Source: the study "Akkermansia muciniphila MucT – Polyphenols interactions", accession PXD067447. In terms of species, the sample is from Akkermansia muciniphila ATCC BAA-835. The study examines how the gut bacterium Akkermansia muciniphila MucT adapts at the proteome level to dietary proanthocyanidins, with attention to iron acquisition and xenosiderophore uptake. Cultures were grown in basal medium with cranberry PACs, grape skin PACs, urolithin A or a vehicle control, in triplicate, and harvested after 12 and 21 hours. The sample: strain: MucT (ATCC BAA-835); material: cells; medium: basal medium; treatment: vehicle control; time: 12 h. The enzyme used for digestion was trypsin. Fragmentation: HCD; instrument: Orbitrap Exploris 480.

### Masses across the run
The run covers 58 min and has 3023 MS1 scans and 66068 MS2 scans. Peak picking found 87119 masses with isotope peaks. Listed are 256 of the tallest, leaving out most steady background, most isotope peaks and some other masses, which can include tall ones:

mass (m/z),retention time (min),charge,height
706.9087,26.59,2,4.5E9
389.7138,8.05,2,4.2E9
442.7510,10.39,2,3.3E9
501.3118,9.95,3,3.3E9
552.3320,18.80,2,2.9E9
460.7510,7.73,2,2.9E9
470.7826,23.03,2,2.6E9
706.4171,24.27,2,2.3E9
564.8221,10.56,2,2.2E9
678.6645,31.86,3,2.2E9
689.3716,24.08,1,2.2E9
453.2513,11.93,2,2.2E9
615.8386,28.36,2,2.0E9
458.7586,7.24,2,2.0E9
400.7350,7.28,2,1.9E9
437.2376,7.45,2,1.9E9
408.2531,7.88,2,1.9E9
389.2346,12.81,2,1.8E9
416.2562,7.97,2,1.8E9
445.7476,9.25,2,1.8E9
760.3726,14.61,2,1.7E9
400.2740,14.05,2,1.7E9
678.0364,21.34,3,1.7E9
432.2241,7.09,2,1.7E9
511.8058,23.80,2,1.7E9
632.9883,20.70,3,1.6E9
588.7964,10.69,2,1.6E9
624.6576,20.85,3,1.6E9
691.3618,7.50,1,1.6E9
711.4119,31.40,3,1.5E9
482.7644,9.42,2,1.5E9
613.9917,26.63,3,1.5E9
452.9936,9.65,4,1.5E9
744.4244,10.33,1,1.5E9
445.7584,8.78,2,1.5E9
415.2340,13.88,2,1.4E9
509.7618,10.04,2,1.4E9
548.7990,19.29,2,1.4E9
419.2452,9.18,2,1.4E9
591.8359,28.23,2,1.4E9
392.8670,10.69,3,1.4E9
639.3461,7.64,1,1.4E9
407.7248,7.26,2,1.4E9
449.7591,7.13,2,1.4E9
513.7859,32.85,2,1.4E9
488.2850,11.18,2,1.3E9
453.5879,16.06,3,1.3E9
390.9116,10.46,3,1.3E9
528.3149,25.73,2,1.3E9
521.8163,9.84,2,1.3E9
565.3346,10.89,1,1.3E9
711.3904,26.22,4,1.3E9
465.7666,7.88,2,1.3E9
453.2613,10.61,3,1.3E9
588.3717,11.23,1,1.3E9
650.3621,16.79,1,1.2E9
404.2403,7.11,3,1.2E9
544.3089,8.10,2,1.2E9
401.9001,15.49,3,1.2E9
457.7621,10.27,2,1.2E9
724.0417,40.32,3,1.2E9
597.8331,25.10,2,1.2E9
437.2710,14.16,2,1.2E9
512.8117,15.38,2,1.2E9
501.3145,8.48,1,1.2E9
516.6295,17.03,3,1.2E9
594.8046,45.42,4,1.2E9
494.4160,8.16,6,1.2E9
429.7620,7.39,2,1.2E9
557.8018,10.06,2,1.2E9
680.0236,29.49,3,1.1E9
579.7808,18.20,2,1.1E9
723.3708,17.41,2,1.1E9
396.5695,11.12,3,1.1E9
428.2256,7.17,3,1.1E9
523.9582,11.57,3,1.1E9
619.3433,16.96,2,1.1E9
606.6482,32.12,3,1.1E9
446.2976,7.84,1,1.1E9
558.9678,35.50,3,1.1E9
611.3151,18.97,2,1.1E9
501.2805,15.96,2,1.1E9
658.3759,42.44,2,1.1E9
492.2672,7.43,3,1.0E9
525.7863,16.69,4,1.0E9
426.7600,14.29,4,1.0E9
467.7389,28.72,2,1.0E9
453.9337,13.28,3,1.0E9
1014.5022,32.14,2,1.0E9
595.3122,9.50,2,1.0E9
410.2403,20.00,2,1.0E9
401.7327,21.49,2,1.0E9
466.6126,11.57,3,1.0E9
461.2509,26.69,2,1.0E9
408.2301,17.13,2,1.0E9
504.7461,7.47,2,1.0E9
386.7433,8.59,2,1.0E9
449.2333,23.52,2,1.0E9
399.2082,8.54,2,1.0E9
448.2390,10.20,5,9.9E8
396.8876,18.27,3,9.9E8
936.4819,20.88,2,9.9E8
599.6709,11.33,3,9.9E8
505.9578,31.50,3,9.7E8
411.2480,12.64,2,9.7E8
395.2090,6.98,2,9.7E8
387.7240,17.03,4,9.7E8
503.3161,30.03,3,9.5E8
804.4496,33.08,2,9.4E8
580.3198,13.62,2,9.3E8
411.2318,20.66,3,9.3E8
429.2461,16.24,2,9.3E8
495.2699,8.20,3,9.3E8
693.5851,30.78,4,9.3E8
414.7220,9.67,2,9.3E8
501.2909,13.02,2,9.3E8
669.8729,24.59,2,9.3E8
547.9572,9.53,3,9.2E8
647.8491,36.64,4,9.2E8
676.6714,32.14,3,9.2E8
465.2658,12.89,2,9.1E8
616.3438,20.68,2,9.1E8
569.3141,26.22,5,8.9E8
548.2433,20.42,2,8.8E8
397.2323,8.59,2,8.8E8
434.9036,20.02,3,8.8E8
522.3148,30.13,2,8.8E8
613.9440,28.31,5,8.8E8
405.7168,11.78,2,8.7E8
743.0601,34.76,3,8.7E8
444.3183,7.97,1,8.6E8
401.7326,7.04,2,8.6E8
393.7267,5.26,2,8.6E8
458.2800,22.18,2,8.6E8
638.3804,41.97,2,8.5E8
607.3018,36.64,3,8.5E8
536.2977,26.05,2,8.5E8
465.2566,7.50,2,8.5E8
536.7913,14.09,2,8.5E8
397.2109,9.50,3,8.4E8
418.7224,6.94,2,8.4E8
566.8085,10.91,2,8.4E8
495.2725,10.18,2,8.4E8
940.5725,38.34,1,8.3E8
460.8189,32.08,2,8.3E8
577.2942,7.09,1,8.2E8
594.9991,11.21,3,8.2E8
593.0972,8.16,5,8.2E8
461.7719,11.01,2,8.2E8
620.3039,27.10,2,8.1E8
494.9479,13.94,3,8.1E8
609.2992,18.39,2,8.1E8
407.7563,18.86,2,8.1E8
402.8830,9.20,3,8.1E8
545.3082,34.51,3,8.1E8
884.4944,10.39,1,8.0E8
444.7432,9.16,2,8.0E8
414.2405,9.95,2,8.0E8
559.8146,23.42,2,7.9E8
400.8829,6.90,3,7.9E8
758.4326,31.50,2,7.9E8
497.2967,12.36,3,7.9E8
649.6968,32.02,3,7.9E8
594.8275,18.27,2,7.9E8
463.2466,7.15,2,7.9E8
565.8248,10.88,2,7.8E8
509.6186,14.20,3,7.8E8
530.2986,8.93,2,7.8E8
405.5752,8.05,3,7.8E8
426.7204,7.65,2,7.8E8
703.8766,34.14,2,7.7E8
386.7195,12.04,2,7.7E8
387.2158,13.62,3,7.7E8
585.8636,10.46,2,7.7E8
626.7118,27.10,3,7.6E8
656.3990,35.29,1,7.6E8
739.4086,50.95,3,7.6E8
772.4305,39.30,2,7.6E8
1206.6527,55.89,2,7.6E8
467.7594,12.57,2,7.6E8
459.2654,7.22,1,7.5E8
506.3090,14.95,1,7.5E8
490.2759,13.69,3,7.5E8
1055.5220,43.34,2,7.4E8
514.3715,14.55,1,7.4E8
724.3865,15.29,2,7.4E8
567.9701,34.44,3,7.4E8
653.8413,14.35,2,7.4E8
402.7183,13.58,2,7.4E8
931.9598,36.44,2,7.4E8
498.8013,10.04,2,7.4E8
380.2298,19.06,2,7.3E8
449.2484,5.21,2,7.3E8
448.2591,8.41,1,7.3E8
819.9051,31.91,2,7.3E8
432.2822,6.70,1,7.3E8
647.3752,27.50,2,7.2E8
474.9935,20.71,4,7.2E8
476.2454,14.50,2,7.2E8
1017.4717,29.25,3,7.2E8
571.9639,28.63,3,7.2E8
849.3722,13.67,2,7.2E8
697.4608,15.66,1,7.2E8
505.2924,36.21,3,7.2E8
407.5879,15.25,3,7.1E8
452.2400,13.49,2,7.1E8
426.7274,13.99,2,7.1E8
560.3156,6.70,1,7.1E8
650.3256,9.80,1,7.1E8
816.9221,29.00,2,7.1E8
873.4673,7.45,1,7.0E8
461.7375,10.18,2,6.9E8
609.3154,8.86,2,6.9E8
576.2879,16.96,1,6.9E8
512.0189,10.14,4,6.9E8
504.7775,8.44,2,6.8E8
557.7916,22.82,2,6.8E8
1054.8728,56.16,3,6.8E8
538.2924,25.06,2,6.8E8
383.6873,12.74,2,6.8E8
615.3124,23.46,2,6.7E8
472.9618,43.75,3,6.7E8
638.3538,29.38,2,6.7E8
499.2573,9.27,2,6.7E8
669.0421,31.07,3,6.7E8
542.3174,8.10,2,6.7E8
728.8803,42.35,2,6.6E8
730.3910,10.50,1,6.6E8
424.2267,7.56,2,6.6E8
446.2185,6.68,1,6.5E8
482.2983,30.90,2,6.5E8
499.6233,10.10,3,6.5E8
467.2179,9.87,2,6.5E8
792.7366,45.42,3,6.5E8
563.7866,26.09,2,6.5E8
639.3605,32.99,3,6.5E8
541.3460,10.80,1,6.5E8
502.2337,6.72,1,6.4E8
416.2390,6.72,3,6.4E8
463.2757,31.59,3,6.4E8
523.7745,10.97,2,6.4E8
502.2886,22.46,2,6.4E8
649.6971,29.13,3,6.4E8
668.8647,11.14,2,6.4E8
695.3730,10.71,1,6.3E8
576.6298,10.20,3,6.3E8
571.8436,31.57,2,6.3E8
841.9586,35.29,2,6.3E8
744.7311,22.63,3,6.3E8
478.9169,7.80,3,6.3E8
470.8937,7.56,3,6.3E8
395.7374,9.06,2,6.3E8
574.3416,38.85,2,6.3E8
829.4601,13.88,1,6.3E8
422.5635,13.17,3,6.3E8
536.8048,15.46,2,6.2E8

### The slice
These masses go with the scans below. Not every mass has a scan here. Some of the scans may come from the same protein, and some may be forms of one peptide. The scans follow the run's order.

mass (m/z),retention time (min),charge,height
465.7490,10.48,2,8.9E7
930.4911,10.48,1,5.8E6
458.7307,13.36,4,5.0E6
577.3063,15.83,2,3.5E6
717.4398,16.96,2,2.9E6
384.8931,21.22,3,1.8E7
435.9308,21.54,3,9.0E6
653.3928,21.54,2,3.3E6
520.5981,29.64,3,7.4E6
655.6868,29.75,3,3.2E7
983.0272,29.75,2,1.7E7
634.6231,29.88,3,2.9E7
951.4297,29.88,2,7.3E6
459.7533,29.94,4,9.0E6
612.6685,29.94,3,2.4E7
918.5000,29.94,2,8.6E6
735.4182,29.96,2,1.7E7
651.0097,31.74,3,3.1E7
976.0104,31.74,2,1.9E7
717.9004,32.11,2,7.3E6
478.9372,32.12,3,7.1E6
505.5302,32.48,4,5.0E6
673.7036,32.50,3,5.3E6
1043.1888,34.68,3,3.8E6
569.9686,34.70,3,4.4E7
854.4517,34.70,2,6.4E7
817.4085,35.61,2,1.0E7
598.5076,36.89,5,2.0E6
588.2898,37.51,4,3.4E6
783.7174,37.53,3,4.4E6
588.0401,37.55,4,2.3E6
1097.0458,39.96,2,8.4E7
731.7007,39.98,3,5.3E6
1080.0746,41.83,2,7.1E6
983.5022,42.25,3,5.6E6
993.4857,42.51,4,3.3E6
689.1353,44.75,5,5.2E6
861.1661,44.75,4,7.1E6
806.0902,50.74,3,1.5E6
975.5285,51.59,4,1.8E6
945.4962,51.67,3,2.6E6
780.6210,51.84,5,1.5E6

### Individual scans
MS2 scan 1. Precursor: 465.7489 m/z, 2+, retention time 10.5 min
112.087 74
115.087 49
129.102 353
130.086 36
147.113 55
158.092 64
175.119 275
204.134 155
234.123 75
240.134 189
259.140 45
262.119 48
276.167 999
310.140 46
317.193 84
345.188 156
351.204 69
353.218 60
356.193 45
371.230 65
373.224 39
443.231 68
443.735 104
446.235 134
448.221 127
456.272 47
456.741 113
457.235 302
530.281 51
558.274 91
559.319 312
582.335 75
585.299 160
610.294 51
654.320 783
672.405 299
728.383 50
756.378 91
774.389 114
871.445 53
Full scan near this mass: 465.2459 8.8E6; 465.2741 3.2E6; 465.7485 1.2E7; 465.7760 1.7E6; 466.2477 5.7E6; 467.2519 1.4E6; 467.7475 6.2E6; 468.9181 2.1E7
Peak identities:
175.119  y(1)
276.167  y(2)
774.389  y(6)
558.274  b(4)
756.378  b(6)
158.092  y(1)-NH3
259.140  y(2)-NH3
356.193  y(3)-NH3
530.281  a(4)
728.383  a(6)
456.741  precursor-H2O²⁺
457.235  precursor-NH3²⁺
112.087  imm. R-NH3
Proposed peptide: RTNWPTR (95%)

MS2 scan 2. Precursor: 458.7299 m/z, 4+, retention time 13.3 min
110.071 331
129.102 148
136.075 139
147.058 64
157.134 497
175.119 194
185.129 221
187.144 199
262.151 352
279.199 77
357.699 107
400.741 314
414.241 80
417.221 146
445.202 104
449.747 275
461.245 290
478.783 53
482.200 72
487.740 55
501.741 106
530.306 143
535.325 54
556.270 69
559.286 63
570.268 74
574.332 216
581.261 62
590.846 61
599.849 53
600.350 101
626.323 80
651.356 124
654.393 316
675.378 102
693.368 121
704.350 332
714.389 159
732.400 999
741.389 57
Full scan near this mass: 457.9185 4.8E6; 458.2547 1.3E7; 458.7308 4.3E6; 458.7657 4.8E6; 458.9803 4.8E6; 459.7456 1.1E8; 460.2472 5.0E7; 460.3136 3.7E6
Peak identities:
175.119  y(1)
417.221  y(4)
530.306  y(5)
693.368  y(6)
626.323  y(11)²⁺
482.200  b(5)
445.202  b(9)²⁺
501.741  b(10)²⁺
570.268  b(11)²⁺
110.071  imm. H
136.075  imm. Y
Proposed peptide: HGTDAVHGNLHYINGAR (99%)

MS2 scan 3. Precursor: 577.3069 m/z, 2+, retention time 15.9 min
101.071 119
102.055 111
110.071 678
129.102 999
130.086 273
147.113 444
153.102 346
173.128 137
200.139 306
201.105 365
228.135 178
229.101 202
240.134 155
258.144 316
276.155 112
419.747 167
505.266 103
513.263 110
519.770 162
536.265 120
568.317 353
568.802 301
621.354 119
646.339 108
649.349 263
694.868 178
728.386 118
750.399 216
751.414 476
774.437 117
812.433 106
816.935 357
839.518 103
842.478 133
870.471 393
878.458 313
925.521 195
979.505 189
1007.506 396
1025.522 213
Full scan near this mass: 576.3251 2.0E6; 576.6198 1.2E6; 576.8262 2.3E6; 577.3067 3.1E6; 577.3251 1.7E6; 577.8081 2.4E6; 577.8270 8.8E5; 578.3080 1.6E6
Peak identities:
147.113  y(1)
276.155  y(2)
505.266  y(4)
536.265  b(4)
649.349  b(5)
750.399  b(6)
878.458  b(7)
1007.506  b(8)
129.102  y(1)-H2O
130.086  y(1)-NH3
258.144  y(2)-H2O
621.354  a(5)
979.505  a(8)
568.802  precursor-NH3²⁺
101.071  imm. Q
102.055  imm. E
Proposed peptide: MRTFITQEK (99%)

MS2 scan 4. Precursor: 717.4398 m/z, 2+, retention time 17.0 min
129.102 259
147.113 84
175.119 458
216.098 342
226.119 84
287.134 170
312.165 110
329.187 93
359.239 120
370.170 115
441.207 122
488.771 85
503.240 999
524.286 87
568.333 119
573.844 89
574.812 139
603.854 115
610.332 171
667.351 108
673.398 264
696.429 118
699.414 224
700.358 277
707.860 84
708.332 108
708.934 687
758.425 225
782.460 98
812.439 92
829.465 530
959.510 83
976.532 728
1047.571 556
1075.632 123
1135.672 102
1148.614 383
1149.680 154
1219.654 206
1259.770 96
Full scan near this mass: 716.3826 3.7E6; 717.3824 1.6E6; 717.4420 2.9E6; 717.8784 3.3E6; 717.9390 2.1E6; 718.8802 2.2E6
Peak identities:
175.119  y(1)
359.239  y(3)
1149.680  y(10)
1075.632  b(9)
573.844  b(10)²⁺
1259.770  b(11)
696.429  y(6)-H2O
708.934  precursor-NH3²⁺
Proposed peptide: KRVHAQLLEALR (90%)
Probable co-eluting peptide: TNATAFANNLNKR/2 at m/z 717.88, with b(2) 216.098, b(3) 287.134, y(6) 758.425, y(7) 829.465, y(8) 976.532, y(9) 1047.571, y(10) 1148.614, y(11) 1219.654

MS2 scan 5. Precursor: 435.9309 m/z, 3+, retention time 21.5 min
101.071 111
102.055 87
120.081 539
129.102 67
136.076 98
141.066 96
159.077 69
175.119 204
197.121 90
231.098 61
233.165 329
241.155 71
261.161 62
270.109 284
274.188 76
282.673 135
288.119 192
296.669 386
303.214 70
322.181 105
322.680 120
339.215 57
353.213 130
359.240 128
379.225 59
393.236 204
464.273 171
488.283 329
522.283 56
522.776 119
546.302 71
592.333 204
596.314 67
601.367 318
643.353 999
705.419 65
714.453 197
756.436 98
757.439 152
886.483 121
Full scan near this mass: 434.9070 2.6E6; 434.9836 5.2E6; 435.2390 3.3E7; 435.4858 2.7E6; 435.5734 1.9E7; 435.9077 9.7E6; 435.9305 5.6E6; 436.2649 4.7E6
Peak identities:
175.119  y(1)
359.240  y(3)
488.283  y(4)
601.367  y(5)
714.453  y(6)
393.236  b(3)
197.121  b(3)²⁺
464.273  b(4)
592.333  b(5)
296.669  b(5)²⁺
705.419  b(6)
353.213  b(6)²⁺
120.081  b(2)-NH3²⁺
101.071  imm. Q
102.055  imm. E
Proposed peptide: RVHAQLLEALR (99%)

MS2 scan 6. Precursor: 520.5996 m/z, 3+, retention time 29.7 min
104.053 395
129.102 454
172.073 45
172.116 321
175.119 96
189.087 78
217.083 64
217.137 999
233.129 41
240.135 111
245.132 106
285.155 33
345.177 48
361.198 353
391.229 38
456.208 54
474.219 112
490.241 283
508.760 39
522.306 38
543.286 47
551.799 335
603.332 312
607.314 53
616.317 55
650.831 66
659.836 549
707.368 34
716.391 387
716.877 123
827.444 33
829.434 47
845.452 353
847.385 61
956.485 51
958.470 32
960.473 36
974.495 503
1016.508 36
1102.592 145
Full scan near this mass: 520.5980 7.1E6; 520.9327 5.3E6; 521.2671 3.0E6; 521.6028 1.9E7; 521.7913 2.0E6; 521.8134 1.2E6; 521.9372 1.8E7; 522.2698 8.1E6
Peak identities:
175.119  y(1)
172.073  b(2)
285.155  b(3)
Proposed peptide: NGIPYPWHYGVTR (45%) or other (55%)

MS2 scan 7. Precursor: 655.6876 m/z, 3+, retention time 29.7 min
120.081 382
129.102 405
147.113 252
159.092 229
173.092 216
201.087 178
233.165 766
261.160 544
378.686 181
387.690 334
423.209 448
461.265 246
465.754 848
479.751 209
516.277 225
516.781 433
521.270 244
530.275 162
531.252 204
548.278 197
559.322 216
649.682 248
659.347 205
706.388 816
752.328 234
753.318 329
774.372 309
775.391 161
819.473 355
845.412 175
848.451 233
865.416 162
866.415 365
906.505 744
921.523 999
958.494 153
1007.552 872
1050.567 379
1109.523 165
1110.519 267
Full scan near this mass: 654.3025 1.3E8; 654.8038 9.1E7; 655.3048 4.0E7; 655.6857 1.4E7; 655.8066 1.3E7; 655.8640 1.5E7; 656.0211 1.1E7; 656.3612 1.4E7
Peak identities:
147.113  y(1)
559.322  y(5)
706.388  y(6)
819.473  y(7)
906.505  y(8)
1007.552  y(9)
531.252  b(5)
659.347  b(6)
774.372  b(7)
387.690  b(7)²⁺
845.412  b(8)
423.209  b(8)²⁺
958.494  b(9)
479.751  b(9)²⁺
530.275  b(10)²⁺
129.102  y(1)-H2O
378.686  b(7)-H2O²⁺
521.270  b(10)-H2O²⁺
649.682  precursor-H2O³⁺
233.165  internal-IF-CO
261.160  internal-IF
120.081  imm. F
Proposed peptide: TRDASKDALTSIFNGQIK (99%)

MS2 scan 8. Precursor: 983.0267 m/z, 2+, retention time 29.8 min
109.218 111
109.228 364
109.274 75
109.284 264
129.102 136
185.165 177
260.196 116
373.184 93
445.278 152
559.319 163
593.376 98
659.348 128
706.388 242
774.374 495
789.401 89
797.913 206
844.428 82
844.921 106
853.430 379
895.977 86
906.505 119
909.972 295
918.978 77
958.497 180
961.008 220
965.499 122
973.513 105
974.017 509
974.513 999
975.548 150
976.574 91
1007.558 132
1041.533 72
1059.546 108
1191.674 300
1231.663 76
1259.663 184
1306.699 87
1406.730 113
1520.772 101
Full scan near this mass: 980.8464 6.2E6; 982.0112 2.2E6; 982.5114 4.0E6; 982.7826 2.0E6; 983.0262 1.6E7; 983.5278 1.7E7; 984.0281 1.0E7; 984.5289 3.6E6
The same neutral mass as scan 7, in a different charge state and at about the same time. Recurring here: that scan's b(6), b(7), b(9), y(5), y(6), y(8) and y(9).
Peak identities:
260.196  y(2)
445.278  y(4)
559.319  y(5)
706.388  y(6)
906.505  y(8)
1007.558  y(9)
1191.674  y(11)
1306.699  y(12)
373.184  b(3)
659.348  b(6)
774.374  b(7)
958.497  b(9)
1059.546  b(10)
1259.663  b(12)
1406.730  b(13)
1520.772  b(14)
789.401  b(15)²⁺
853.430  b(16)²⁺
909.972  b(17)²⁺
129.102  y(1)-H2O
1041.533  b(10)-H2O
844.428  b(16)-H2O²⁺
844.921  b(16)-NH3²⁺
1231.663  a(12)
974.017  precursor-H2O²⁺
974.513  precursor-NH3²⁺
Proposed peptide: TRDASKDALTSIFNGQIK (99%)

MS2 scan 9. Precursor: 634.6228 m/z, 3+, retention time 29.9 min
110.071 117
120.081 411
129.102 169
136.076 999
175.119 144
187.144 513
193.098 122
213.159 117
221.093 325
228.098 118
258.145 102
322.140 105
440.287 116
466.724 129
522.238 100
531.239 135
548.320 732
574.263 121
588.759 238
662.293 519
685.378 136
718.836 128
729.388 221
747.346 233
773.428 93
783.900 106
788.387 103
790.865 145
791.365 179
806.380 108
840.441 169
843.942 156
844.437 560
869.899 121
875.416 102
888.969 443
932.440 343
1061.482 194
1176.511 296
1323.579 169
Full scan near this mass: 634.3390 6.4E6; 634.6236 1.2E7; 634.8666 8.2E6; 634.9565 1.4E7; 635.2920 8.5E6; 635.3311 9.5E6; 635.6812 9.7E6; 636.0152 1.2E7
Peak identities:
175.119  y(1)
548.320  y(4)
685.378  y(5)
788.387  y(6)
875.416  y(7)
932.440  y(8)
466.724  y(8)²⁺
1061.482  y(9)
1176.511  y(10)
588.759  y(10)²⁺
1323.579  y(11)
662.293  y(11)²⁺
718.836  y(12)²⁺
747.346  y(13)²⁺
790.865  y(14)²⁺
869.899  y(16)²⁺
221.093  b(2)
322.140  b(3)
522.238  y(9)-H2O²⁺
193.098  a(2)
258.145  internal-SGL
110.071  imm. H
120.081  imm. F
136.076  imm. Y
791.365  y(14)²⁺ iso1
Proposed peptide: YGTSGLFDEGSCHPYLR (99%)

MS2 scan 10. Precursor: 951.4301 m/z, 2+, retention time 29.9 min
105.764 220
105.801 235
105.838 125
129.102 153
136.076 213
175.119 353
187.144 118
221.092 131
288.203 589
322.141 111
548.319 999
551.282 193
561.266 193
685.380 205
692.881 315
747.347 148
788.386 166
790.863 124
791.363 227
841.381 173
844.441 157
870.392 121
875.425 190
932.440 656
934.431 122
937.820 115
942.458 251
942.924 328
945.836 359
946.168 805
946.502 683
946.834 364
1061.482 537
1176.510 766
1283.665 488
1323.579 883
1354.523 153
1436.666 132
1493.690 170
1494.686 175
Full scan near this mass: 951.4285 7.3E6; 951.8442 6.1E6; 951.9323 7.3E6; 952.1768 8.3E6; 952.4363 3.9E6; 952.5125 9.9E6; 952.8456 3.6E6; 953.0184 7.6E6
The same neutral mass as scan 9, at another charge and at about the same time. Recurring here: that scan's y(6), y(7), y(8), y(9), y(10), y(11), y(13)²⁺ and y(14)²⁺.
Peak identities:
175.119  y(1)
288.203  y(2)
548.319  y(4)
685.380  y(5)
788.386  y(6)
875.425  y(7)
932.440  y(8)
1061.482  y(9)
1176.510  y(10)
1323.579  y(11)
1436.666  y(12)
1493.690  y(13)
747.347  y(13)²⁺
790.863  y(14)²⁺
221.092  b(2)
322.141  b(3)
841.381  b(8)
561.266  b(6)-H2O
942.924  precursor-NH3²⁺
136.076  imm. Y
791.363  y(14)²⁺ iso1
1494.686  y(13) iso1
Proposed peptide: YGTSGLFDEGSCHPYLR (99%)

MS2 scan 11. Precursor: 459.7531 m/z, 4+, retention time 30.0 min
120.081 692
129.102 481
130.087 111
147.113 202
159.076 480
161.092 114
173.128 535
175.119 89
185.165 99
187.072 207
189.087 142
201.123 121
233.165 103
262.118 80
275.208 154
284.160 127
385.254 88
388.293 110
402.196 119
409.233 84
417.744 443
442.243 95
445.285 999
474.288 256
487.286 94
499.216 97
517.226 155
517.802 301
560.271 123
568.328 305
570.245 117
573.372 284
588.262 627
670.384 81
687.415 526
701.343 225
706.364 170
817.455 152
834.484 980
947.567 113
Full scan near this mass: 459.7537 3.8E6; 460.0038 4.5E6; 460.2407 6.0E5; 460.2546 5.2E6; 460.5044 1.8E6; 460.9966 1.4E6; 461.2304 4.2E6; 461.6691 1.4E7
Peak identities:
147.113  y(1)
275.208  y(2)
388.293  y(3)
573.372  y(5)
687.415  y(6)
834.484  y(7)
417.744  y(7)²⁺
947.567  y(8)
474.288  y(8)²⁺
517.802  y(9)²⁺
568.328  y(10)²⁺
187.072  b(2)
402.196  b(4)
517.226  b(5)
588.262  b(6)
701.343  b(7)
129.102  y(1)-H2O
130.087  y(1)-NH3
670.384  y(6)-NH3
817.455  y(7)-NH3
409.233  y(7)-NH3²⁺
499.216  b(5)-H2O
159.076  a(2)
560.271  a(6)
161.092  internal-TS-CO
173.128  internal-SI-CO
189.087  internal-TS
201.123  internal-SI
262.118  internal-FN
120.081  imm. F
Proposed peptide: DASKDALTSIFNGQIKK (99%)

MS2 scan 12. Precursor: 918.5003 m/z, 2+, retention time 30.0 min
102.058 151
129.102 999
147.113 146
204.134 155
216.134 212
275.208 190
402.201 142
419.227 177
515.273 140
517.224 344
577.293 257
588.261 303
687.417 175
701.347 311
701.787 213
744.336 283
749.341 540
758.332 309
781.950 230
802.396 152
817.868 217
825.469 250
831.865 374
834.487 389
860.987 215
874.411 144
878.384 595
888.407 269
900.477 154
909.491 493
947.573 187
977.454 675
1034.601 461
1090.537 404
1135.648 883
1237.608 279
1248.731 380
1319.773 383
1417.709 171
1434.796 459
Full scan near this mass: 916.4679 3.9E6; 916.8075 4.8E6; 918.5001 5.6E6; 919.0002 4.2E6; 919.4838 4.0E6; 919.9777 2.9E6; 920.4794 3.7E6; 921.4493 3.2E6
Same neutral mass as scan 11, in a different charge state and at about the same time. Recurring here: scan 11's b(5), b(6), b(7), y(1), y(2), y(6), y(7) and y(8).
Peak identities:
147.113  y(1)
275.208  y(2)
687.417  y(6)
834.487  y(7)
947.573  y(8)
1034.601  y(9)
1135.648  y(10)
1248.731  y(11)
1319.773  y(12)
1434.796  y(13)
781.950  y(14)²⁺
825.469  y(15)²⁺
860.987  y(16)²⁺
402.201  b(4)
517.224  b(5)
588.261  b(6)
701.347  b(7)
802.396  b(8)
129.102  y(1)-H2O
909.491  precursor-H2O²⁺
216.134  internal-SK
Proposed peptide: DASKDALTSIFNGQIKK (99%)

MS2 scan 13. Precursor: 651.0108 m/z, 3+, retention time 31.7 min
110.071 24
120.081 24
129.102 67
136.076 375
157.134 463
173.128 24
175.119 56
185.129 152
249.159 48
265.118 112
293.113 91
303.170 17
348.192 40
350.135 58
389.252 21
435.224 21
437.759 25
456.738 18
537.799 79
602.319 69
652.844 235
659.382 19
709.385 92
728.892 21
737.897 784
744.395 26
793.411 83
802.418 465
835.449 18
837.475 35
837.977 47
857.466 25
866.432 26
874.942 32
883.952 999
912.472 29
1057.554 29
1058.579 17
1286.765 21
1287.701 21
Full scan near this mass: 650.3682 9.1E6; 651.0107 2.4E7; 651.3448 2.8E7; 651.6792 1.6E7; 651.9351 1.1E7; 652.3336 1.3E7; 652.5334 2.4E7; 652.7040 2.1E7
Peak identities:
175.119  y(1)
389.252  y(3)
437.759  y(7)²⁺
537.799  y(9)²⁺
602.319  y(10)²⁺
652.844  y(11)²⁺
709.385  y(12)²⁺
737.897  y(13)²⁺
802.418  y(14)²⁺
883.952  y(15)²⁺
185.129  b(2)
348.192  b(3)
744.395  y(6)-NH3
1057.554  y(9)-NH3
728.892  y(13)-H2O²⁺
793.411  y(14)-H2O²⁺
874.942  y(15)-H2O²⁺
157.134  a(2)
265.118  internal-YE-CO
293.113  internal-YE
350.135  internal-YEG
136.076  imm. Y
Proposed peptide: AIYEGLTEAEISREITR (99%)

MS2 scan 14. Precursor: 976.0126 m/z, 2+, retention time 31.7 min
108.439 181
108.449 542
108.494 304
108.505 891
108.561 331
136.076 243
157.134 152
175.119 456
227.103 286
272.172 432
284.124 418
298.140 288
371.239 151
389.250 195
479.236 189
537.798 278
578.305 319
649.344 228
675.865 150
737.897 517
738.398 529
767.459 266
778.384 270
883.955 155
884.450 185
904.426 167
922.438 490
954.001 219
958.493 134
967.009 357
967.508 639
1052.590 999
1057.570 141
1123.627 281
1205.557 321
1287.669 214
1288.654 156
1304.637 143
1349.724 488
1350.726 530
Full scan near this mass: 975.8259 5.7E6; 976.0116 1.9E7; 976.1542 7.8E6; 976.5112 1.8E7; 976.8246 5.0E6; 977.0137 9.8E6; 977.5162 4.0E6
Same neutral mass as scan 13, in a different charge state and at about the same time. The peaks in common include that scan's y(1), y(3), y(9)²⁺, y(13)²⁺ and y(15)²⁺.
Peak identities:
175.119  y(1)
389.250  y(3)
537.798  y(9)²⁺
737.897  y(13)²⁺
883.955  y(15)²⁺
371.239  y(3)-H2O
1057.570  y(9)-NH3
157.134  a(2)
967.009  precursor-H2O²⁺
136.076  imm. Y
738.398  y(13)²⁺ iso1
884.450  y(15)²⁺ iso1
967.508  precursor-H2O²⁺ iso1
Proposed peptide: AIYEGLTEAEISREITR (90%)
Probable co-eluting peptide: HGGNIVAEGSPADVASNPEAPTSPWLVPR/3 at m/z 975.82, with y(2) 272.172, b(5) 479.236, b(6) 578.305, b(7) 649.344, y(6) 767.459, b(8) 778.384, b(10) 922.438, y(9) 1052.590, y(10) 1123.627, b(13) 1205.557, y(12) 1349.724

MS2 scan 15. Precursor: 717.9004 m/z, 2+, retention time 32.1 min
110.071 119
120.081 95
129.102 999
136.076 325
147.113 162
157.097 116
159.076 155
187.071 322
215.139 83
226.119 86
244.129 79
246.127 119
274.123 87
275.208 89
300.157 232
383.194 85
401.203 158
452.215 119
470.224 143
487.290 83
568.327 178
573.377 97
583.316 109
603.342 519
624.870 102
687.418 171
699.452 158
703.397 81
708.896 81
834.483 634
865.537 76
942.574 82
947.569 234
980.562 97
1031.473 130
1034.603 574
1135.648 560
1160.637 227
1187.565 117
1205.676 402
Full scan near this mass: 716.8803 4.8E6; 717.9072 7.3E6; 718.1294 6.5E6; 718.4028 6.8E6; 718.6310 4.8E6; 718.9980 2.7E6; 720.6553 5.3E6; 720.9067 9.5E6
Against scan 11, the neutral mass is about 401.20 Da lighter. Recurring here: that scan's b(2), y(1), y(2), y(5), y(6), y(7), y(8) and y(10)²⁺.
Peak identities:
147.113  y(1)
275.208  y(2)
573.377  y(5)
687.418  y(6)
834.483  y(7)
947.569  y(8)
1034.603  y(9)
1135.648  y(10)
568.327  y(10)²⁺
624.870  y(11)²⁺
187.071  b(2)
300.157  b(3)
401.203  b(4)
129.102  y(1)-H2O
383.194  b(4)-H2O
470.224  b(5)-H2O
159.076  a(2)
708.896  precursor-H2O²⁺
215.139  internal-LT
120.081  imm. F
Proposed peptide: DALTSIFNGQIKK (99%)

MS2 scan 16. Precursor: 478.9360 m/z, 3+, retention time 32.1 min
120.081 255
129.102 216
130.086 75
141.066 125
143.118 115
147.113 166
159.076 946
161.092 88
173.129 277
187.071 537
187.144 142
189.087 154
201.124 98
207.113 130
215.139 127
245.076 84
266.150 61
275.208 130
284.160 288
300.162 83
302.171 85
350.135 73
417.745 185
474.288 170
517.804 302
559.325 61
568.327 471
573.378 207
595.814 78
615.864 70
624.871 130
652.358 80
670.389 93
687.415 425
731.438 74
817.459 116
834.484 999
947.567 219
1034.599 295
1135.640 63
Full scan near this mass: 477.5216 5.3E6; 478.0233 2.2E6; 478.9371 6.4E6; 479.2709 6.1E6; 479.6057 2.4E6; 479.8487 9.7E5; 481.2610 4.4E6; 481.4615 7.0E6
Same neutral mass as scan 15, at another charge and at about the same time. Shared peaks include scan 15's y(5), y(6), y(7), y(8), y(9), y(10), y(10)²⁺ and y(11)²⁺.
Peak identities:
147.113  y(1)
275.208  y(2)
573.378  y(5)
687.415  y(6)
834.484  y(7)
417.745  y(7)²⁺
947.567  y(8)
474.288  y(8)²⁺
1034.599  y(9)
517.804  y(9)²⁺
1135.640  y(10)
568.327  y(10)²⁺
624.871  y(11)²⁺
187.071  b(2)
129.102  y(1)-H2O
130.086  y(1)-NH3
670.389  y(6)-NH3
817.459  y(7)-NH3
559.325  y(10)-H2O²⁺
615.864  y(11)-H2O²⁺
159.076  a(2)
161.092  internal-TS-CO
173.129  internal-SI-CO
187.144  internal-LT-CO
189.087  internal-TS
201.124  internal-SI
215.139  internal-LT
284.160  internal-LTS-H2O
302.171  internal-LTS
120.081  imm. F
Proposed peptide: DALTSIFNGQIKK (99%)

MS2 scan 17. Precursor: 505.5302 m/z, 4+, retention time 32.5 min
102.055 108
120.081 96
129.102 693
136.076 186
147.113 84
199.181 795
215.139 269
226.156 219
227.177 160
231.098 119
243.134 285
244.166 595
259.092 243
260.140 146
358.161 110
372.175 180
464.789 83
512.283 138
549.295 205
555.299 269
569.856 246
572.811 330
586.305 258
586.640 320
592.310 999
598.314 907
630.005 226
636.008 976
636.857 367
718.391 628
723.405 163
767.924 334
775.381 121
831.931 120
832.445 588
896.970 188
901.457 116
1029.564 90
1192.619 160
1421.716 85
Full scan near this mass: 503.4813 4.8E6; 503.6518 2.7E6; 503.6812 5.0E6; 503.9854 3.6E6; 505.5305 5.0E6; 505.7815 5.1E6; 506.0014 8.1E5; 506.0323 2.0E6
Peak identities:
147.113  y(1)
244.166  y(2)
572.811  y(10)²⁺
636.857  y(11)²⁺
718.391  y(12)²⁺
767.924  y(13)²⁺
512.283  y(13)³⁺
832.445  y(14)²⁺
555.299  y(14)³⁺
896.970  y(15)²⁺
598.314  y(15)³⁺
636.008  y(16)³⁺
227.177  b(2)
129.102  y(1)-H2O
226.156  y(2)-H2O
199.181  a(2)
215.139  internal-LE-CO
231.098  internal-EE-CO
243.134  internal-LE
259.092  internal-EE
358.161  internal-EEV
372.175  internal-LEE
102.055  imm. E
136.076  imm. Y
Proposed peptide: LLEEVYKACREELAKPK (99%)

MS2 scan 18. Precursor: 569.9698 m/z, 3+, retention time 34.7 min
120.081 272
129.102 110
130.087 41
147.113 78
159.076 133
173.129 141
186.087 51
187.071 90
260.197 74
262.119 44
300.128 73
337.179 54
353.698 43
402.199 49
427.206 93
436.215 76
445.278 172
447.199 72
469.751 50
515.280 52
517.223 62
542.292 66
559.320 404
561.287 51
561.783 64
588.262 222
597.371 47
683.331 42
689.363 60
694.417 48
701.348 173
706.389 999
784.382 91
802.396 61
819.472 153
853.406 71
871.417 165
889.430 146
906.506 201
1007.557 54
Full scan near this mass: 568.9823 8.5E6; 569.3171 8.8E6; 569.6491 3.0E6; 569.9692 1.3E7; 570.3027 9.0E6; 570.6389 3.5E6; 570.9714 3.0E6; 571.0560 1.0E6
Relative to scan 11, the neutral mass is about 128.10 Da lighter. The peaks in common include scan 11's b(2), b(4), b(5), b(6), b(7) and y(1). Shifted by that mass, divided by the ion's charge: scan 11's y(3) to 260.197 (y(2) here), y(5) to 445.278 (y(4) here), y(6) to 559.320 (y(5) here), y(7) to 706.389 (y(6) here), y(7)²⁺ to 353.698 (y(6)²⁺ here).
Peak identities:
147.113  y(1)
260.197  y(2)
445.278  y(4)
559.320  y(5)
706.389  y(6)
353.698  y(6)²⁺
819.472  y(7)
906.506  y(8)
1007.557  y(9)
187.071  b(2)
402.199  b(4)
517.223  b(5)
588.262  b(6)
701.348  b(7)
802.396  b(8)
889.430  b(9)
129.102  y(1)-H2O
130.087  y(1)-NH3
542.292  y(5)-NH3
689.363  y(6)-NH3
683.331  b(7)-H2O
784.382  b(8)-H2O
871.417  b(9)-H2O
436.215  b(9)-H2O²⁺
159.076  a(2)
186.087  internal-GQ
262.119  internal-FN
300.128  internal-NGQ
447.199  internal-FNGQ
120.081  imm. F
Proposed peptide: DASKDALTSIFNGQIK (99%)

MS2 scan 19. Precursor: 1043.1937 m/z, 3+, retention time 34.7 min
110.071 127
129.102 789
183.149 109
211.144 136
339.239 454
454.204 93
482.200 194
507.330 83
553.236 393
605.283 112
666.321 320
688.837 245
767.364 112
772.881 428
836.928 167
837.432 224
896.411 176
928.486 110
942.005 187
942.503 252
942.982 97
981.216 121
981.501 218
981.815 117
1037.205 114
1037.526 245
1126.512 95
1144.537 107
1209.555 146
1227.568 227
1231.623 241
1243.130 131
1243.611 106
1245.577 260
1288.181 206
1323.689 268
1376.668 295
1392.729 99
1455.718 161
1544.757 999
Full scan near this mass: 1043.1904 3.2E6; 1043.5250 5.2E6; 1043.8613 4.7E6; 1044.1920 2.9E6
Peak identities:
942.503  y(7)
1376.668  y(11)
688.837  y(11)²⁺
1544.757  y(13)
772.881  y(13)²⁺
836.928  y(14)²⁺
942.005  y(16)²⁺
1231.623  y(21)²⁺
1288.181  y(22)²⁺
1323.689  y(23)²⁺
482.200  b(5)
553.236  b(6)
666.321  b(7)
767.364  b(8)
896.411  b(9)
1144.537  b(11)
1245.577  b(12)
1455.718  b(14)
1126.512  b(11)-H2O
1227.568  b(12)-H2O
454.204  a(5)
1037.526  precursor-NH3³⁺
183.149  internal-PL-CO
211.144  internal-PL
339.239  internal-PLK
507.330  internal-PLKPA
110.071  imm. H
837.432  y(14)²⁺ iso1
Proposed peptide: ADGTHAITEFTTPLKPAPCSFEKIYFSR (90%)

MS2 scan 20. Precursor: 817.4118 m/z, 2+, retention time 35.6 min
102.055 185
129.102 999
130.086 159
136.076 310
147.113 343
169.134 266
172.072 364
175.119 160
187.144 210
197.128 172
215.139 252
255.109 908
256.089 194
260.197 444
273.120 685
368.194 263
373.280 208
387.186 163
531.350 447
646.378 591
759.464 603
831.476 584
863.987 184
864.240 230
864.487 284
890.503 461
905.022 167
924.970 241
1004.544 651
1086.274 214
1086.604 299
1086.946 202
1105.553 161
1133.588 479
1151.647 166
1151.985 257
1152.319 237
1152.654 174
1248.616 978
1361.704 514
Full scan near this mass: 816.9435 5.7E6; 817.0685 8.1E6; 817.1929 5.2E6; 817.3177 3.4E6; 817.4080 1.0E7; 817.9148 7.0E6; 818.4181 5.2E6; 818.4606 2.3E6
Peak identities:
147.113  y(1)
260.197  y(2)
373.280  y(3)
531.350  y(5)
646.378  y(6)
759.464  y(7)
890.503  y(8)
1004.544  y(9)
1133.588  y(10)
1248.616  y(11)
1361.704  y(12)
172.072  b(2)
273.120  b(3)
129.102  y(1)-H2O
130.086  y(1)-NH3
255.109  b(3)-H2O
256.089  b(3)-NH3
368.194  b(4)-H2O
187.144  internal-TL-CO
197.128  internal-TL-H2O
215.139  internal-TL
387.186  internal-GTLD
102.055  imm. E
Proposed peptide: NGTLDENMLDSAILK (99%)

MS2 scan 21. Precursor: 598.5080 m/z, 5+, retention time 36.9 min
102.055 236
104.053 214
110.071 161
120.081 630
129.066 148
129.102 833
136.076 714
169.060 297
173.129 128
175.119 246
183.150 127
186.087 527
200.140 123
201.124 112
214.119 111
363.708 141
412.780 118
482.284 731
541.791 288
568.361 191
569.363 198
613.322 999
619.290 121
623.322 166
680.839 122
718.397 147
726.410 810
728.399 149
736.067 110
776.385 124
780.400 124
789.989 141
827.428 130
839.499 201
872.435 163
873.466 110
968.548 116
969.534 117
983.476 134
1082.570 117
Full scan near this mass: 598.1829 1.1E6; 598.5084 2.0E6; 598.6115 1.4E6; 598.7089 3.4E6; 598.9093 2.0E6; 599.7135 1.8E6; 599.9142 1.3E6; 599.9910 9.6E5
Peak identities:
175.119  y(1)
482.284  y(4)
613.322  y(5)
726.410  y(6)
363.708  y(6)²⁺
839.499  y(7)
968.548  y(8)
1082.570  y(10)
541.791  y(10)²⁺
623.322  y(11)²⁺
680.839  y(12)²⁺
186.087  b(2)
872.435  b(16)²⁺
169.060  b(2)-NH3
214.119  internal-VN
102.055  imm. E
104.053  imm. M
110.071  imm. H
120.081  imm. F
136.076  imm. Y
Proposed peptide: GQVNLKDAADIKNNFDYGGEILMGHLR (90%)

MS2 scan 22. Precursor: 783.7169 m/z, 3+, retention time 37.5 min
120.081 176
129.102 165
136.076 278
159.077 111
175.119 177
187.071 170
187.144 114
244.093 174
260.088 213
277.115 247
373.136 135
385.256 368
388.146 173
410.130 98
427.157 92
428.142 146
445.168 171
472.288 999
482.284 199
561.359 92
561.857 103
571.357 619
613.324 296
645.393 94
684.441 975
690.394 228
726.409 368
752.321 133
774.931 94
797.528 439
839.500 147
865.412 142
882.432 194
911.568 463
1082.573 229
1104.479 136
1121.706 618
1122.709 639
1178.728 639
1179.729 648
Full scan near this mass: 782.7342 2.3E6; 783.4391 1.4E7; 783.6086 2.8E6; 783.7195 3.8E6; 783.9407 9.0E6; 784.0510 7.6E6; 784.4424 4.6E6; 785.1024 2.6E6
Relative to scan 21, the neutral mass is about 639.37 Da lighter. Shared peaks include that scan's y(1), y(4), y(5), y(6), y(7) and y(10).
Peak identities:
175.119  y(1)
482.284  y(4)
613.324  y(5)
726.409  y(6)
839.500  y(7)
1082.573  y(10)
187.071  b(2)
373.136  b(4)
159.077  a(2)
244.093  internal-GGE
120.081  imm. F
136.076  imm. Y
Proposed peptide: DAADIKNNFDYGGEILMGHLR (90%)
Probable co-eluting peptide: SGDQGPLNIIVSPLR/2 at m/z 783.44, with b(3) 260.088, y(3) 385.256, b(4) 388.146, b(5) 445.168, y(4) 472.288, y(5) 571.357, y(6) 684.441, y(7) 797.528, b(9) 882.432, y(8) 911.568, y(10) 1121.706, y(11) 1178.728

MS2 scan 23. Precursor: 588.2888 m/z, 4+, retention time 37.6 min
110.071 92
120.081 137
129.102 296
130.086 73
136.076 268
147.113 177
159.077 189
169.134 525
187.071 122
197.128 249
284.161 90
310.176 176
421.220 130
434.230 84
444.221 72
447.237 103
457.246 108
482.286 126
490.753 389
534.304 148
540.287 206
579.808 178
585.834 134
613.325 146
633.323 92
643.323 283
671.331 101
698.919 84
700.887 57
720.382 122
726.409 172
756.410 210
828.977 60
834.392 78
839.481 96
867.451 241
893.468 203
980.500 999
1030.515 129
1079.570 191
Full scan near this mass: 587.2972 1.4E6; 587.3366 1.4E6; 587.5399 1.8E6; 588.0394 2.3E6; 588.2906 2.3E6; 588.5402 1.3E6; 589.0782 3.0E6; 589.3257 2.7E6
Peak identities:
482.286  y(4)
613.325  y(5)
726.409  y(6)
839.481  y(7)
187.071  b(2)
980.500  y(17)-NH3²⁺
159.077  a(2)
110.071  imm. H
120.081  imm. F
136.076  imm. Y
Proposed peptide: DAADIKNNFDYGGEILMGHLR at M+1 (85%) or other (15%)

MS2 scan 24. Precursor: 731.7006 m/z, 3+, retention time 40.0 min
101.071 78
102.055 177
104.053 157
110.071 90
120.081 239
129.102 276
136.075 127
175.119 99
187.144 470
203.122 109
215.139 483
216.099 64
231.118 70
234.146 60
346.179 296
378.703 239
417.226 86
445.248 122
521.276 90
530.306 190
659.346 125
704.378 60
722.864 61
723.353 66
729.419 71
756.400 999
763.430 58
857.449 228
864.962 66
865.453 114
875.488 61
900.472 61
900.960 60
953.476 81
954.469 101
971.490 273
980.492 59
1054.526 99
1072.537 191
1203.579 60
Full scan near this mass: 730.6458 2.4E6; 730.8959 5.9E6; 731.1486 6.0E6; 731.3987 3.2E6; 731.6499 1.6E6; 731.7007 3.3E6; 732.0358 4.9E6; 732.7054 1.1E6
Peak identities:
175.119  y(1)
530.306  y(4)
659.346  y(5)
756.400  y(6)
378.703  y(6)²⁺
857.449  y(7)
971.490  y(8)
1072.537  y(9)
1203.579  y(10)
215.139  b(2)
346.179  b(3)
445.248  b(4)
953.476  y(8)-H2O
954.469  y(8)-NH3
1054.526  y(9)-H2O
187.144  a(2)
203.122  internal-MV-CO
216.099  internal-TN
231.118  internal-MV
101.071  imm. Q
102.055  imm. E
104.053  imm. M
120.081  imm. F
Proposed peptide: TLMVLGNFNMTNTPELNQR (99%)

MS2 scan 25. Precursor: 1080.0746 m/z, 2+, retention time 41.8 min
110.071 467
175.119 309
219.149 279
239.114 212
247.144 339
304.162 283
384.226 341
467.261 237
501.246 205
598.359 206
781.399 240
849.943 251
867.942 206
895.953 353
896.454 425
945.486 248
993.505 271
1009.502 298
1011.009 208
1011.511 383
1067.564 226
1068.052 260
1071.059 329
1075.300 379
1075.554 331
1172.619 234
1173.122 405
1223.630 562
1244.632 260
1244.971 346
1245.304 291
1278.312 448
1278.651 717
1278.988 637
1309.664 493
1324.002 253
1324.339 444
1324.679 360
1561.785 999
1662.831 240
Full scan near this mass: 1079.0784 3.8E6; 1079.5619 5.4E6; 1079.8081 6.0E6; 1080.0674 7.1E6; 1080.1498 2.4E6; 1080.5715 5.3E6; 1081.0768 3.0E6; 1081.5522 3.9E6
Peak identities:
1009.502  y(8)
1561.785  y(13)
781.399  y(13)²⁺
1662.831  y(14)
384.226  b(5)
598.359  b(7)
1071.059  precursor-H2O²⁺
Proposed peptide: ALGAALTPQIVDSLEDRFDK (60%) or other (40%)

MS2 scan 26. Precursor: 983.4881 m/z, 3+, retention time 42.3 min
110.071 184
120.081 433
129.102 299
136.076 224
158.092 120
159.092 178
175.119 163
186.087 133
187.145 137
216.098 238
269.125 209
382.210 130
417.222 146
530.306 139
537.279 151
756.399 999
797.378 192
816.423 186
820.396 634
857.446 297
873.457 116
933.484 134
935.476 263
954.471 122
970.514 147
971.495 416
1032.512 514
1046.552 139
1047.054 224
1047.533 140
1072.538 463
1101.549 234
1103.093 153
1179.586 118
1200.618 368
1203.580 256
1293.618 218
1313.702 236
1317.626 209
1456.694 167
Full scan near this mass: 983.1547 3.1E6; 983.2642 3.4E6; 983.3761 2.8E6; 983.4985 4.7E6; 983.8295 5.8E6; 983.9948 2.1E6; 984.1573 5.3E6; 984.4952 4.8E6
Relative to scan 24, this peptide measures about 755.36 Da heavier. Shared peaks include that scan's y(1), y(4), y(6), y(7), y(8), y(9) and y(10). Moved by the same mass: scan 24's b(2) to 970.514 (b(8) here), b(3) to 1101.549 (b(9) here), b(4) to 1200.618 (b(10) here).
Peak identities:
175.119  y(1)
417.222  y(3)
530.306  y(4)
756.399  y(6)
857.446  y(7)
971.495  y(8)
1072.538  y(9)
1203.580  y(10)
1317.626  y(11)
216.098  b(2)
970.514  b(8)
1101.549  b(9)
1200.618  b(10)
1313.702  b(11)
816.423  b(14)²⁺
158.092  y(1)-NH3
954.471  y(8)-NH3
120.081  imm. F
159.092  imm. W
Proposed peptide: TNWPTRTLMVLGNFNMTNTPELNQR (99%)
Probable co-eluting peptide: FILHYNFPPFSVGDTGR/2 at m/z 984.00, with b(7) 935.476, y(10) 1032.512, y(11) 1179.586, y(12) 1293.618, y(13) 1456.694

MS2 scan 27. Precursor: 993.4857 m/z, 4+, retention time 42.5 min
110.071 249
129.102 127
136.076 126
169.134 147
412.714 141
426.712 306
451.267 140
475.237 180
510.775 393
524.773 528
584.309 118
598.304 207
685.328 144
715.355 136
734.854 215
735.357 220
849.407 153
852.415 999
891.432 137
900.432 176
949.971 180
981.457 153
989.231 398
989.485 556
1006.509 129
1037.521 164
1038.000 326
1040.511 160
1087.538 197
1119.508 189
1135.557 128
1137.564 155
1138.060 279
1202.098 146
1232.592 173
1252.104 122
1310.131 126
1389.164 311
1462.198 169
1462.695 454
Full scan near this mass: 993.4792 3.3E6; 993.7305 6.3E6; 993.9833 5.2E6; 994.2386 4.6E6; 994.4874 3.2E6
Peak identities:
451.267  y(3)
1119.508  y(9)
1232.592  y(10)
685.328  y(11)²⁺
1137.564  y(19)²⁺
1252.104  y(21)²⁺
1462.198  y(25)²⁺
1040.511  y(27)³⁺
715.355  b(6)
852.415  b(7)
426.712  b(7)²⁺
475.237  b(8)²⁺
524.773  b(9)²⁺
598.304  b(10)²⁺
734.854  b(13)²⁺
849.407  b(15)²⁺
989.231  precursor-NH3⁴⁺
110.071  imm. H
136.076  imm. Y
735.357  b(13)²⁺ iso1
989.485  precursor-NH3⁴⁺ iso1
1138.060  y(19)²⁺ iso1
1462.695  y(25)²⁺ iso1
Proposed peptide: MIERGQHPVFGTDTQTVLEEIGYHLDEAHTDLYR (90%)

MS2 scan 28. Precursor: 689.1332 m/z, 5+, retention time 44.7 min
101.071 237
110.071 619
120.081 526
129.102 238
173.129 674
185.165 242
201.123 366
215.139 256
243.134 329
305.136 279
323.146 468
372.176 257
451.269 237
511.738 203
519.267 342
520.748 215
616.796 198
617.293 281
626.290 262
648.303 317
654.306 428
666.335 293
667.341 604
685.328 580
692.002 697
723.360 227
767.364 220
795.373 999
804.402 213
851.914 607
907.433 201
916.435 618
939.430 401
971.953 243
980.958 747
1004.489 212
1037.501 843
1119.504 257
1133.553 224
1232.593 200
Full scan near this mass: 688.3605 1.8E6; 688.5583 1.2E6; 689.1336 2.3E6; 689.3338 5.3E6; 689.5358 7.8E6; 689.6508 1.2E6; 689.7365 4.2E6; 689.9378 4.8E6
Relative to scan 27, the neutral mass is about 529.28 Da lighter. Shared peaks include that scan's y(3), y(9), y(10) and y(11)²⁺.
Peak identities:
451.269  y(3)
667.341  y(5)
804.402  y(6)
1004.489  y(8)
1119.504  y(9)
1232.593  y(10)
616.796  y(10)²⁺
685.328  y(11)²⁺
795.373  y(13)²⁺
851.914  y(14)²⁺
916.435  y(15)²⁺
980.958  y(16)²⁺
654.306  y(16)³⁺
1037.501  y(17)²⁺
692.002  y(17)³⁺
323.146  b(3)
519.267  b(5)
666.335  b(6)
723.360  b(7)
939.430  b(9)
520.748  b(10)²⁺
907.433  y(15)-H2O²⁺
971.953  y(16)-H2O²⁺
305.136  b(3)-H2O
511.738  b(10)-H2O²⁺
626.290  b(12)-H2O²⁺
173.129  internal-TV-CO
201.123  internal-TV
215.139  internal-LE-CO
243.134  internal-LE
372.176  internal-LEE
617.293  internal-PVFGTD
101.071  imm. Q
110.071  imm. H
120.081  imm. F
Proposed peptide: GQHPVFGTDTQTVLEEIGYHLDEAHTDLYR (99%)

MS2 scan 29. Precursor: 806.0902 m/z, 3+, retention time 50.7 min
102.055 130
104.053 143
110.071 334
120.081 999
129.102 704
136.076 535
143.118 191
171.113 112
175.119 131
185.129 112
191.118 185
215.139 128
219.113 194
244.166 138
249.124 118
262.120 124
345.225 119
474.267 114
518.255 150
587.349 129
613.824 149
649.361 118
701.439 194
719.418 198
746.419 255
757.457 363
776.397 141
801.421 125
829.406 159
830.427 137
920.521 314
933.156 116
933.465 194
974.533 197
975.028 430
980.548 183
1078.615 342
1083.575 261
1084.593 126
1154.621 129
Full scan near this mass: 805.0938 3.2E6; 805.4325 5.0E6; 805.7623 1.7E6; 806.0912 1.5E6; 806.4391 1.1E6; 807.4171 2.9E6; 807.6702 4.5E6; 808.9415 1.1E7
Peak identities:
175.119  y(1)
345.225  y(3)
474.267  y(4)
587.349  y(5)
757.457  y(7)
920.521  y(8)
1083.575  y(9)
1154.621  y(10)
649.361  b(6)
518.255  b(5)-H2O
244.166  a(3)
102.055  imm. E
136.076  imm. Y
Proposed peptide: SAITYIPNTAETAYYGLLEGLR (90%)

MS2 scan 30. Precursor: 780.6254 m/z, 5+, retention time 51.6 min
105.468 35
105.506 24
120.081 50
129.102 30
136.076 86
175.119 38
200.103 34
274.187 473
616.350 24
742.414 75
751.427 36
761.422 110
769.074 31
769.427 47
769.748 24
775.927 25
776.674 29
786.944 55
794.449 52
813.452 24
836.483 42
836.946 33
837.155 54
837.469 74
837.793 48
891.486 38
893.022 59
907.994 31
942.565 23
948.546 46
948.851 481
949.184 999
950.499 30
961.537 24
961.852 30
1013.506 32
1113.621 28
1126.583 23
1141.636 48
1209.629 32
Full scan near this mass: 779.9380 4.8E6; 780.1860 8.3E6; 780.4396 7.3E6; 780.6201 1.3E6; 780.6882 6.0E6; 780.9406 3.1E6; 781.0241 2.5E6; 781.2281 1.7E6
Peak identities:
175.119  y(1)
751.427  y(13)²⁺
786.944  y(14)²⁺
836.483  y(15)²⁺
893.022  y(16)²⁺
942.565  y(17)²⁺
742.414  y(20)³⁺
1141.636  y(21)²⁺
761.422  y(21)³⁺
794.449  y(22)³⁺
891.486  y(25)³⁺
200.103  b(2)
1013.506  b(9)
1126.583  b(10)
1209.629  b(11)-H2O
136.076  imm. Y
Proposed peptide: AQLVSHVYDLTYGAVGPEDVLVALDDSIVRGTTLRR (45%) or AQLVSHVYDLTYGAVGPEDVLVAIDDSIVRGTTLRR (45%)
The sequence fits with Ile and with Leu.

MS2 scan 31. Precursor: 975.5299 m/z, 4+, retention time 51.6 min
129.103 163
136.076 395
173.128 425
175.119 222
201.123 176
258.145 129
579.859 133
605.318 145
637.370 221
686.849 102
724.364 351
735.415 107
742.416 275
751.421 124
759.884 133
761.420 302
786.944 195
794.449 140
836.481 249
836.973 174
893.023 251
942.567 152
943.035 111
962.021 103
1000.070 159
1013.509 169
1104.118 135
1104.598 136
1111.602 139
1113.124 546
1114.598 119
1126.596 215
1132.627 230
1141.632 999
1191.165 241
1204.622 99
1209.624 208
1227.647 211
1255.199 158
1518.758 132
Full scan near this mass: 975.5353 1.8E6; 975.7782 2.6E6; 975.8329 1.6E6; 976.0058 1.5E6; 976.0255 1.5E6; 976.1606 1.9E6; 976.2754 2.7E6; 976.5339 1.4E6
Peak identities:
175.119  y(1)
579.859  y(10)²⁺
637.370  y(11)²⁺
751.421  y(13)²⁺
786.944  y(14)²⁺
836.481  y(15)²⁺
893.023  y(16)²⁺
942.567  y(17)²⁺
1000.070  y(18)²⁺
1113.124  y(20)²⁺
742.416  y(20)³⁺
1141.632  y(21)²⁺
761.420  y(21)³⁺
1191.165  y(22)²⁺
794.449  y(22)³⁺
1255.199  y(24)²⁺
735.415  b(7)
1013.509  b(9)
1126.596  b(10)
1227.647  b(11)
724.364  b(13)²⁺
1518.758  b(14)
759.884  b(14)²⁺
1104.118  y(20)-H2O²⁺
1104.598  y(20)-NH3²⁺
1132.627  y(21)-H2O²⁺
1209.624  b(11)-H2O
605.318  b(11)-H2O²⁺
686.849  b(12)-H2O²⁺
173.128  internal-SI-CO
201.123  internal-SI
136.076  imm. Y
Proposed peptide: AQLVSHVYDLTYGAVGPEDVLVALDDSIVRGTTLRR (45%) or AQLVSHVYDLTYGAVGPEDVLVAIDDSIVRGTTLRR (45%)
The sequence fits with Ile and with Leu.

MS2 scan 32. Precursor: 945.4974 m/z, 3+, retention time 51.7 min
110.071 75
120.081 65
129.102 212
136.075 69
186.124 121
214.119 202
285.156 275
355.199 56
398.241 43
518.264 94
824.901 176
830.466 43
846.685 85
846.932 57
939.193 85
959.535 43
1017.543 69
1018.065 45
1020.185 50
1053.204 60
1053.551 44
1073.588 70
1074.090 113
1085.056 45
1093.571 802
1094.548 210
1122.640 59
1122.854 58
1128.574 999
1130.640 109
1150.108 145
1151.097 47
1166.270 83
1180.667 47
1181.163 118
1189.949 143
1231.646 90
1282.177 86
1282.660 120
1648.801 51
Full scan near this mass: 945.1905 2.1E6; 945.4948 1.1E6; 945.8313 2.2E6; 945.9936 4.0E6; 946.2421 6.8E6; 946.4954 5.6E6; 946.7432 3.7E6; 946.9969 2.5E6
Peak identities:
1093.571  y(19)²⁺
1150.108  y(20)²⁺
1231.646  y(21)²⁺
1282.177  y(22)²⁺
1085.056  y(19)-NH3²⁺
355.199  b(4)-H2O
518.264  b(5)-H2O
136.075  imm. Y
Proposed peptide: SAITYIPNTAETAYYGLLEGLRVYR (60%) or other (40%)

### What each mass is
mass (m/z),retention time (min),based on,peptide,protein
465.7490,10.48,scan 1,RTNWPTR,Glutamine amidotransferase class-II (B2UNI4)
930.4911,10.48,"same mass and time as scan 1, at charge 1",RTNWPTR,Glutamine amidotransferase class-II (B2UNI4)
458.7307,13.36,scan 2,HGTDAVHGNLHYINGAR,Glycosyl transferase family 2 (B2UPB9)
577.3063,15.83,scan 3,MRTFITQEK,Glutamine amidotransferase class-II (B2UNI4)
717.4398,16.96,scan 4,KRVHAQLLEALR,Glutamine amidotransferase class-II (B2UNI4)
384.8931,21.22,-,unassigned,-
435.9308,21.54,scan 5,RVHAQLLEALR,Glutamine amidotransferase class-II (B2UNI4)
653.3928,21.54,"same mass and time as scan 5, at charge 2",RVHAQLLEALR,Glutamine amidotransferase class-II (B2UNI4)
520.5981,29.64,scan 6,NGIPYPWHYGVTR (only a guess),"Glycosyl transferase family 2 (B2UPB9), if the peptide is right"
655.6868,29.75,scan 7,TRDASKDALTSIFNGQIK,Glutamine amidotransferase class-II (B2UNI4)
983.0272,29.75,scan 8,TRDASKDALTSIFNGQIK,Glutamine amidotransferase class-II (B2UNI4)
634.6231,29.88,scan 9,YGTSGLFDEGSCHPYLR,Glutamine amidotransferase class-II (B2UNI4)
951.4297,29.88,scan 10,YGTSGLFDEGSCHPYLR,Glutamine amidotransferase class-II (B2UNI4)
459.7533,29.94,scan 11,DASKDALTSIFNGQIKK,Glutamine amidotransferase class-II (B2UNI4)
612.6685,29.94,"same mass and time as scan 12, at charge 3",DASKDALTSIFNGQIKK,Glutamine amidotransferase class-II (B2UNI4)
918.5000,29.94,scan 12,DASKDALTSIFNGQIKK,Glutamine amidotransferase class-II (B2UNI4)
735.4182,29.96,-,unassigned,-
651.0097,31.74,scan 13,AIYEGLTEAEISREITR,Glutamine amidotransferase class-II (B2UNI4)
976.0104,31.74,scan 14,AIYEGLTEAEISREITR,Glutamine amidotransferase class-II (B2UNI4)
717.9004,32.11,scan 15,DALTSIFNGQIKK,Glutamine amidotransferase class-II (B2UNI4)
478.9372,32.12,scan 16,DALTSIFNGQIKK,Glutamine amidotransferase class-II (B2UNI4)
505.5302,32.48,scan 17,LLEEVYKACREELAKPK,Glutamine amidotransferase class-II (B2UNI4)
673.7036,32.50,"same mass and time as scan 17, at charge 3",LLEEVYKACREELAKPK,Glutamine amidotransferase class-II (B2UNI4)
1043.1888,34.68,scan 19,ADGTHAITEFTTPLKPAPCSFEKIYFSR,Glutamine amidotransferase class-II (B2UNI4)
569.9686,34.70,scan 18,DASKDALTSIFNGQIK,Glutamine amidotransferase class-II (B2UNI4)
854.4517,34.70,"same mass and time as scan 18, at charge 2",DASKDALTSIFNGQIK,Glutamine amidotransferase class-II (B2UNI4)
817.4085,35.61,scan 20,NGTLDENMLDSAILK,Glutamine amidotransferase class-II (B2UNI4)
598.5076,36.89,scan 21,GQVNLKDAADIKNNFDYGGEILMGHLR,Glutamine amidotransferase class-II (B2UNI4)
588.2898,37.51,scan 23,DAADIKNNFDYGGEILMGHLR at M+1,Glutamine amidotransferase class-II (B2UNI4)
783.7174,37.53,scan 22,DAADIKNNFDYGGEILMGHLR,Glutamine amidotransferase class-II (B2UNI4)
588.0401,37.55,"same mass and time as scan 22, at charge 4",DAADIKNNFDYGGEILMGHLR,Glutamine amidotransferase class-II (B2UNI4)
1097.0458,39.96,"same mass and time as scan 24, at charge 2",TLMVLGNFNMTNTPELNQR,Glutamine amidotransferase class-II (B2UNI4)
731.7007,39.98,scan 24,TLMVLGNFNMTNTPELNQR,Glutamine amidotransferase class-II (B2UNI4)
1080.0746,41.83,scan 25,ALGAALTPQIVDSLEDRFDK (uncertain),"Glutamine amidotransferase class-II (B2UNI4), if the peptide is right"
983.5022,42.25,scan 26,TNWPTRTLMVLGNFNMTNTPELNQR,Glutamine amidotransferase class-II (B2UNI4)
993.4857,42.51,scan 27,MIERGQHPVFGTDTQTVLEEIGYHLDEAHTDLYR,Glutamine amidotransferase class-II (B2UNI4)
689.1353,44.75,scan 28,GQHPVFGTDTQTVLEEIGYHLDEAHTDLYR,Glutamine amidotransferase class-II (B2UNI4)
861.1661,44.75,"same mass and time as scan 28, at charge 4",GQHPVFGTDTQTVLEEIGYHLDEAHTDLYR,Glutamine amidotransferase class-II (B2UNI4)
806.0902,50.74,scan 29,SAITYIPNTAETAYYGLLEGLR,Glutamine amidotransferase class-II (B2UNI4)
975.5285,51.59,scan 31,AQLVSHVYDLTYGAVGPEDVLVALDDSIVRGTTLRR (I or L uncertain),Glutamine amidotransferase class-II (B2UNI4)
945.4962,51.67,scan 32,SAITYIPNTAETAYYGLLEGLRVYR (uncertain),"Glutamine amidotransferase class-II (B2UNI4), if the peptide is right"
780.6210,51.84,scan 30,AQLVSHVYDLTYGAVGPEDVLVALDDSIVRGTTLRR (I or L uncertain),Glutamine amidotransferase class-II (B2UNI4)

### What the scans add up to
- Scans 1, 3, 4, 5, 7, 8, 9, 10, 11, 12, 13, 14, 15, 16, 17, 18, 19, 20, 21, 22, 23, 24, 26, 27, 28, 29, 30 and 31: 21 peptides of Glutamine amidotransferase class-II (Amuc_0458, B2UNI4). These scans cover residues 71-89, 97-200, 302-329, 361-382, 387-413, 428-436, 439-474, 531-547 and 556-572 of its 639 residues. Scans 25 and 32 may belong here too.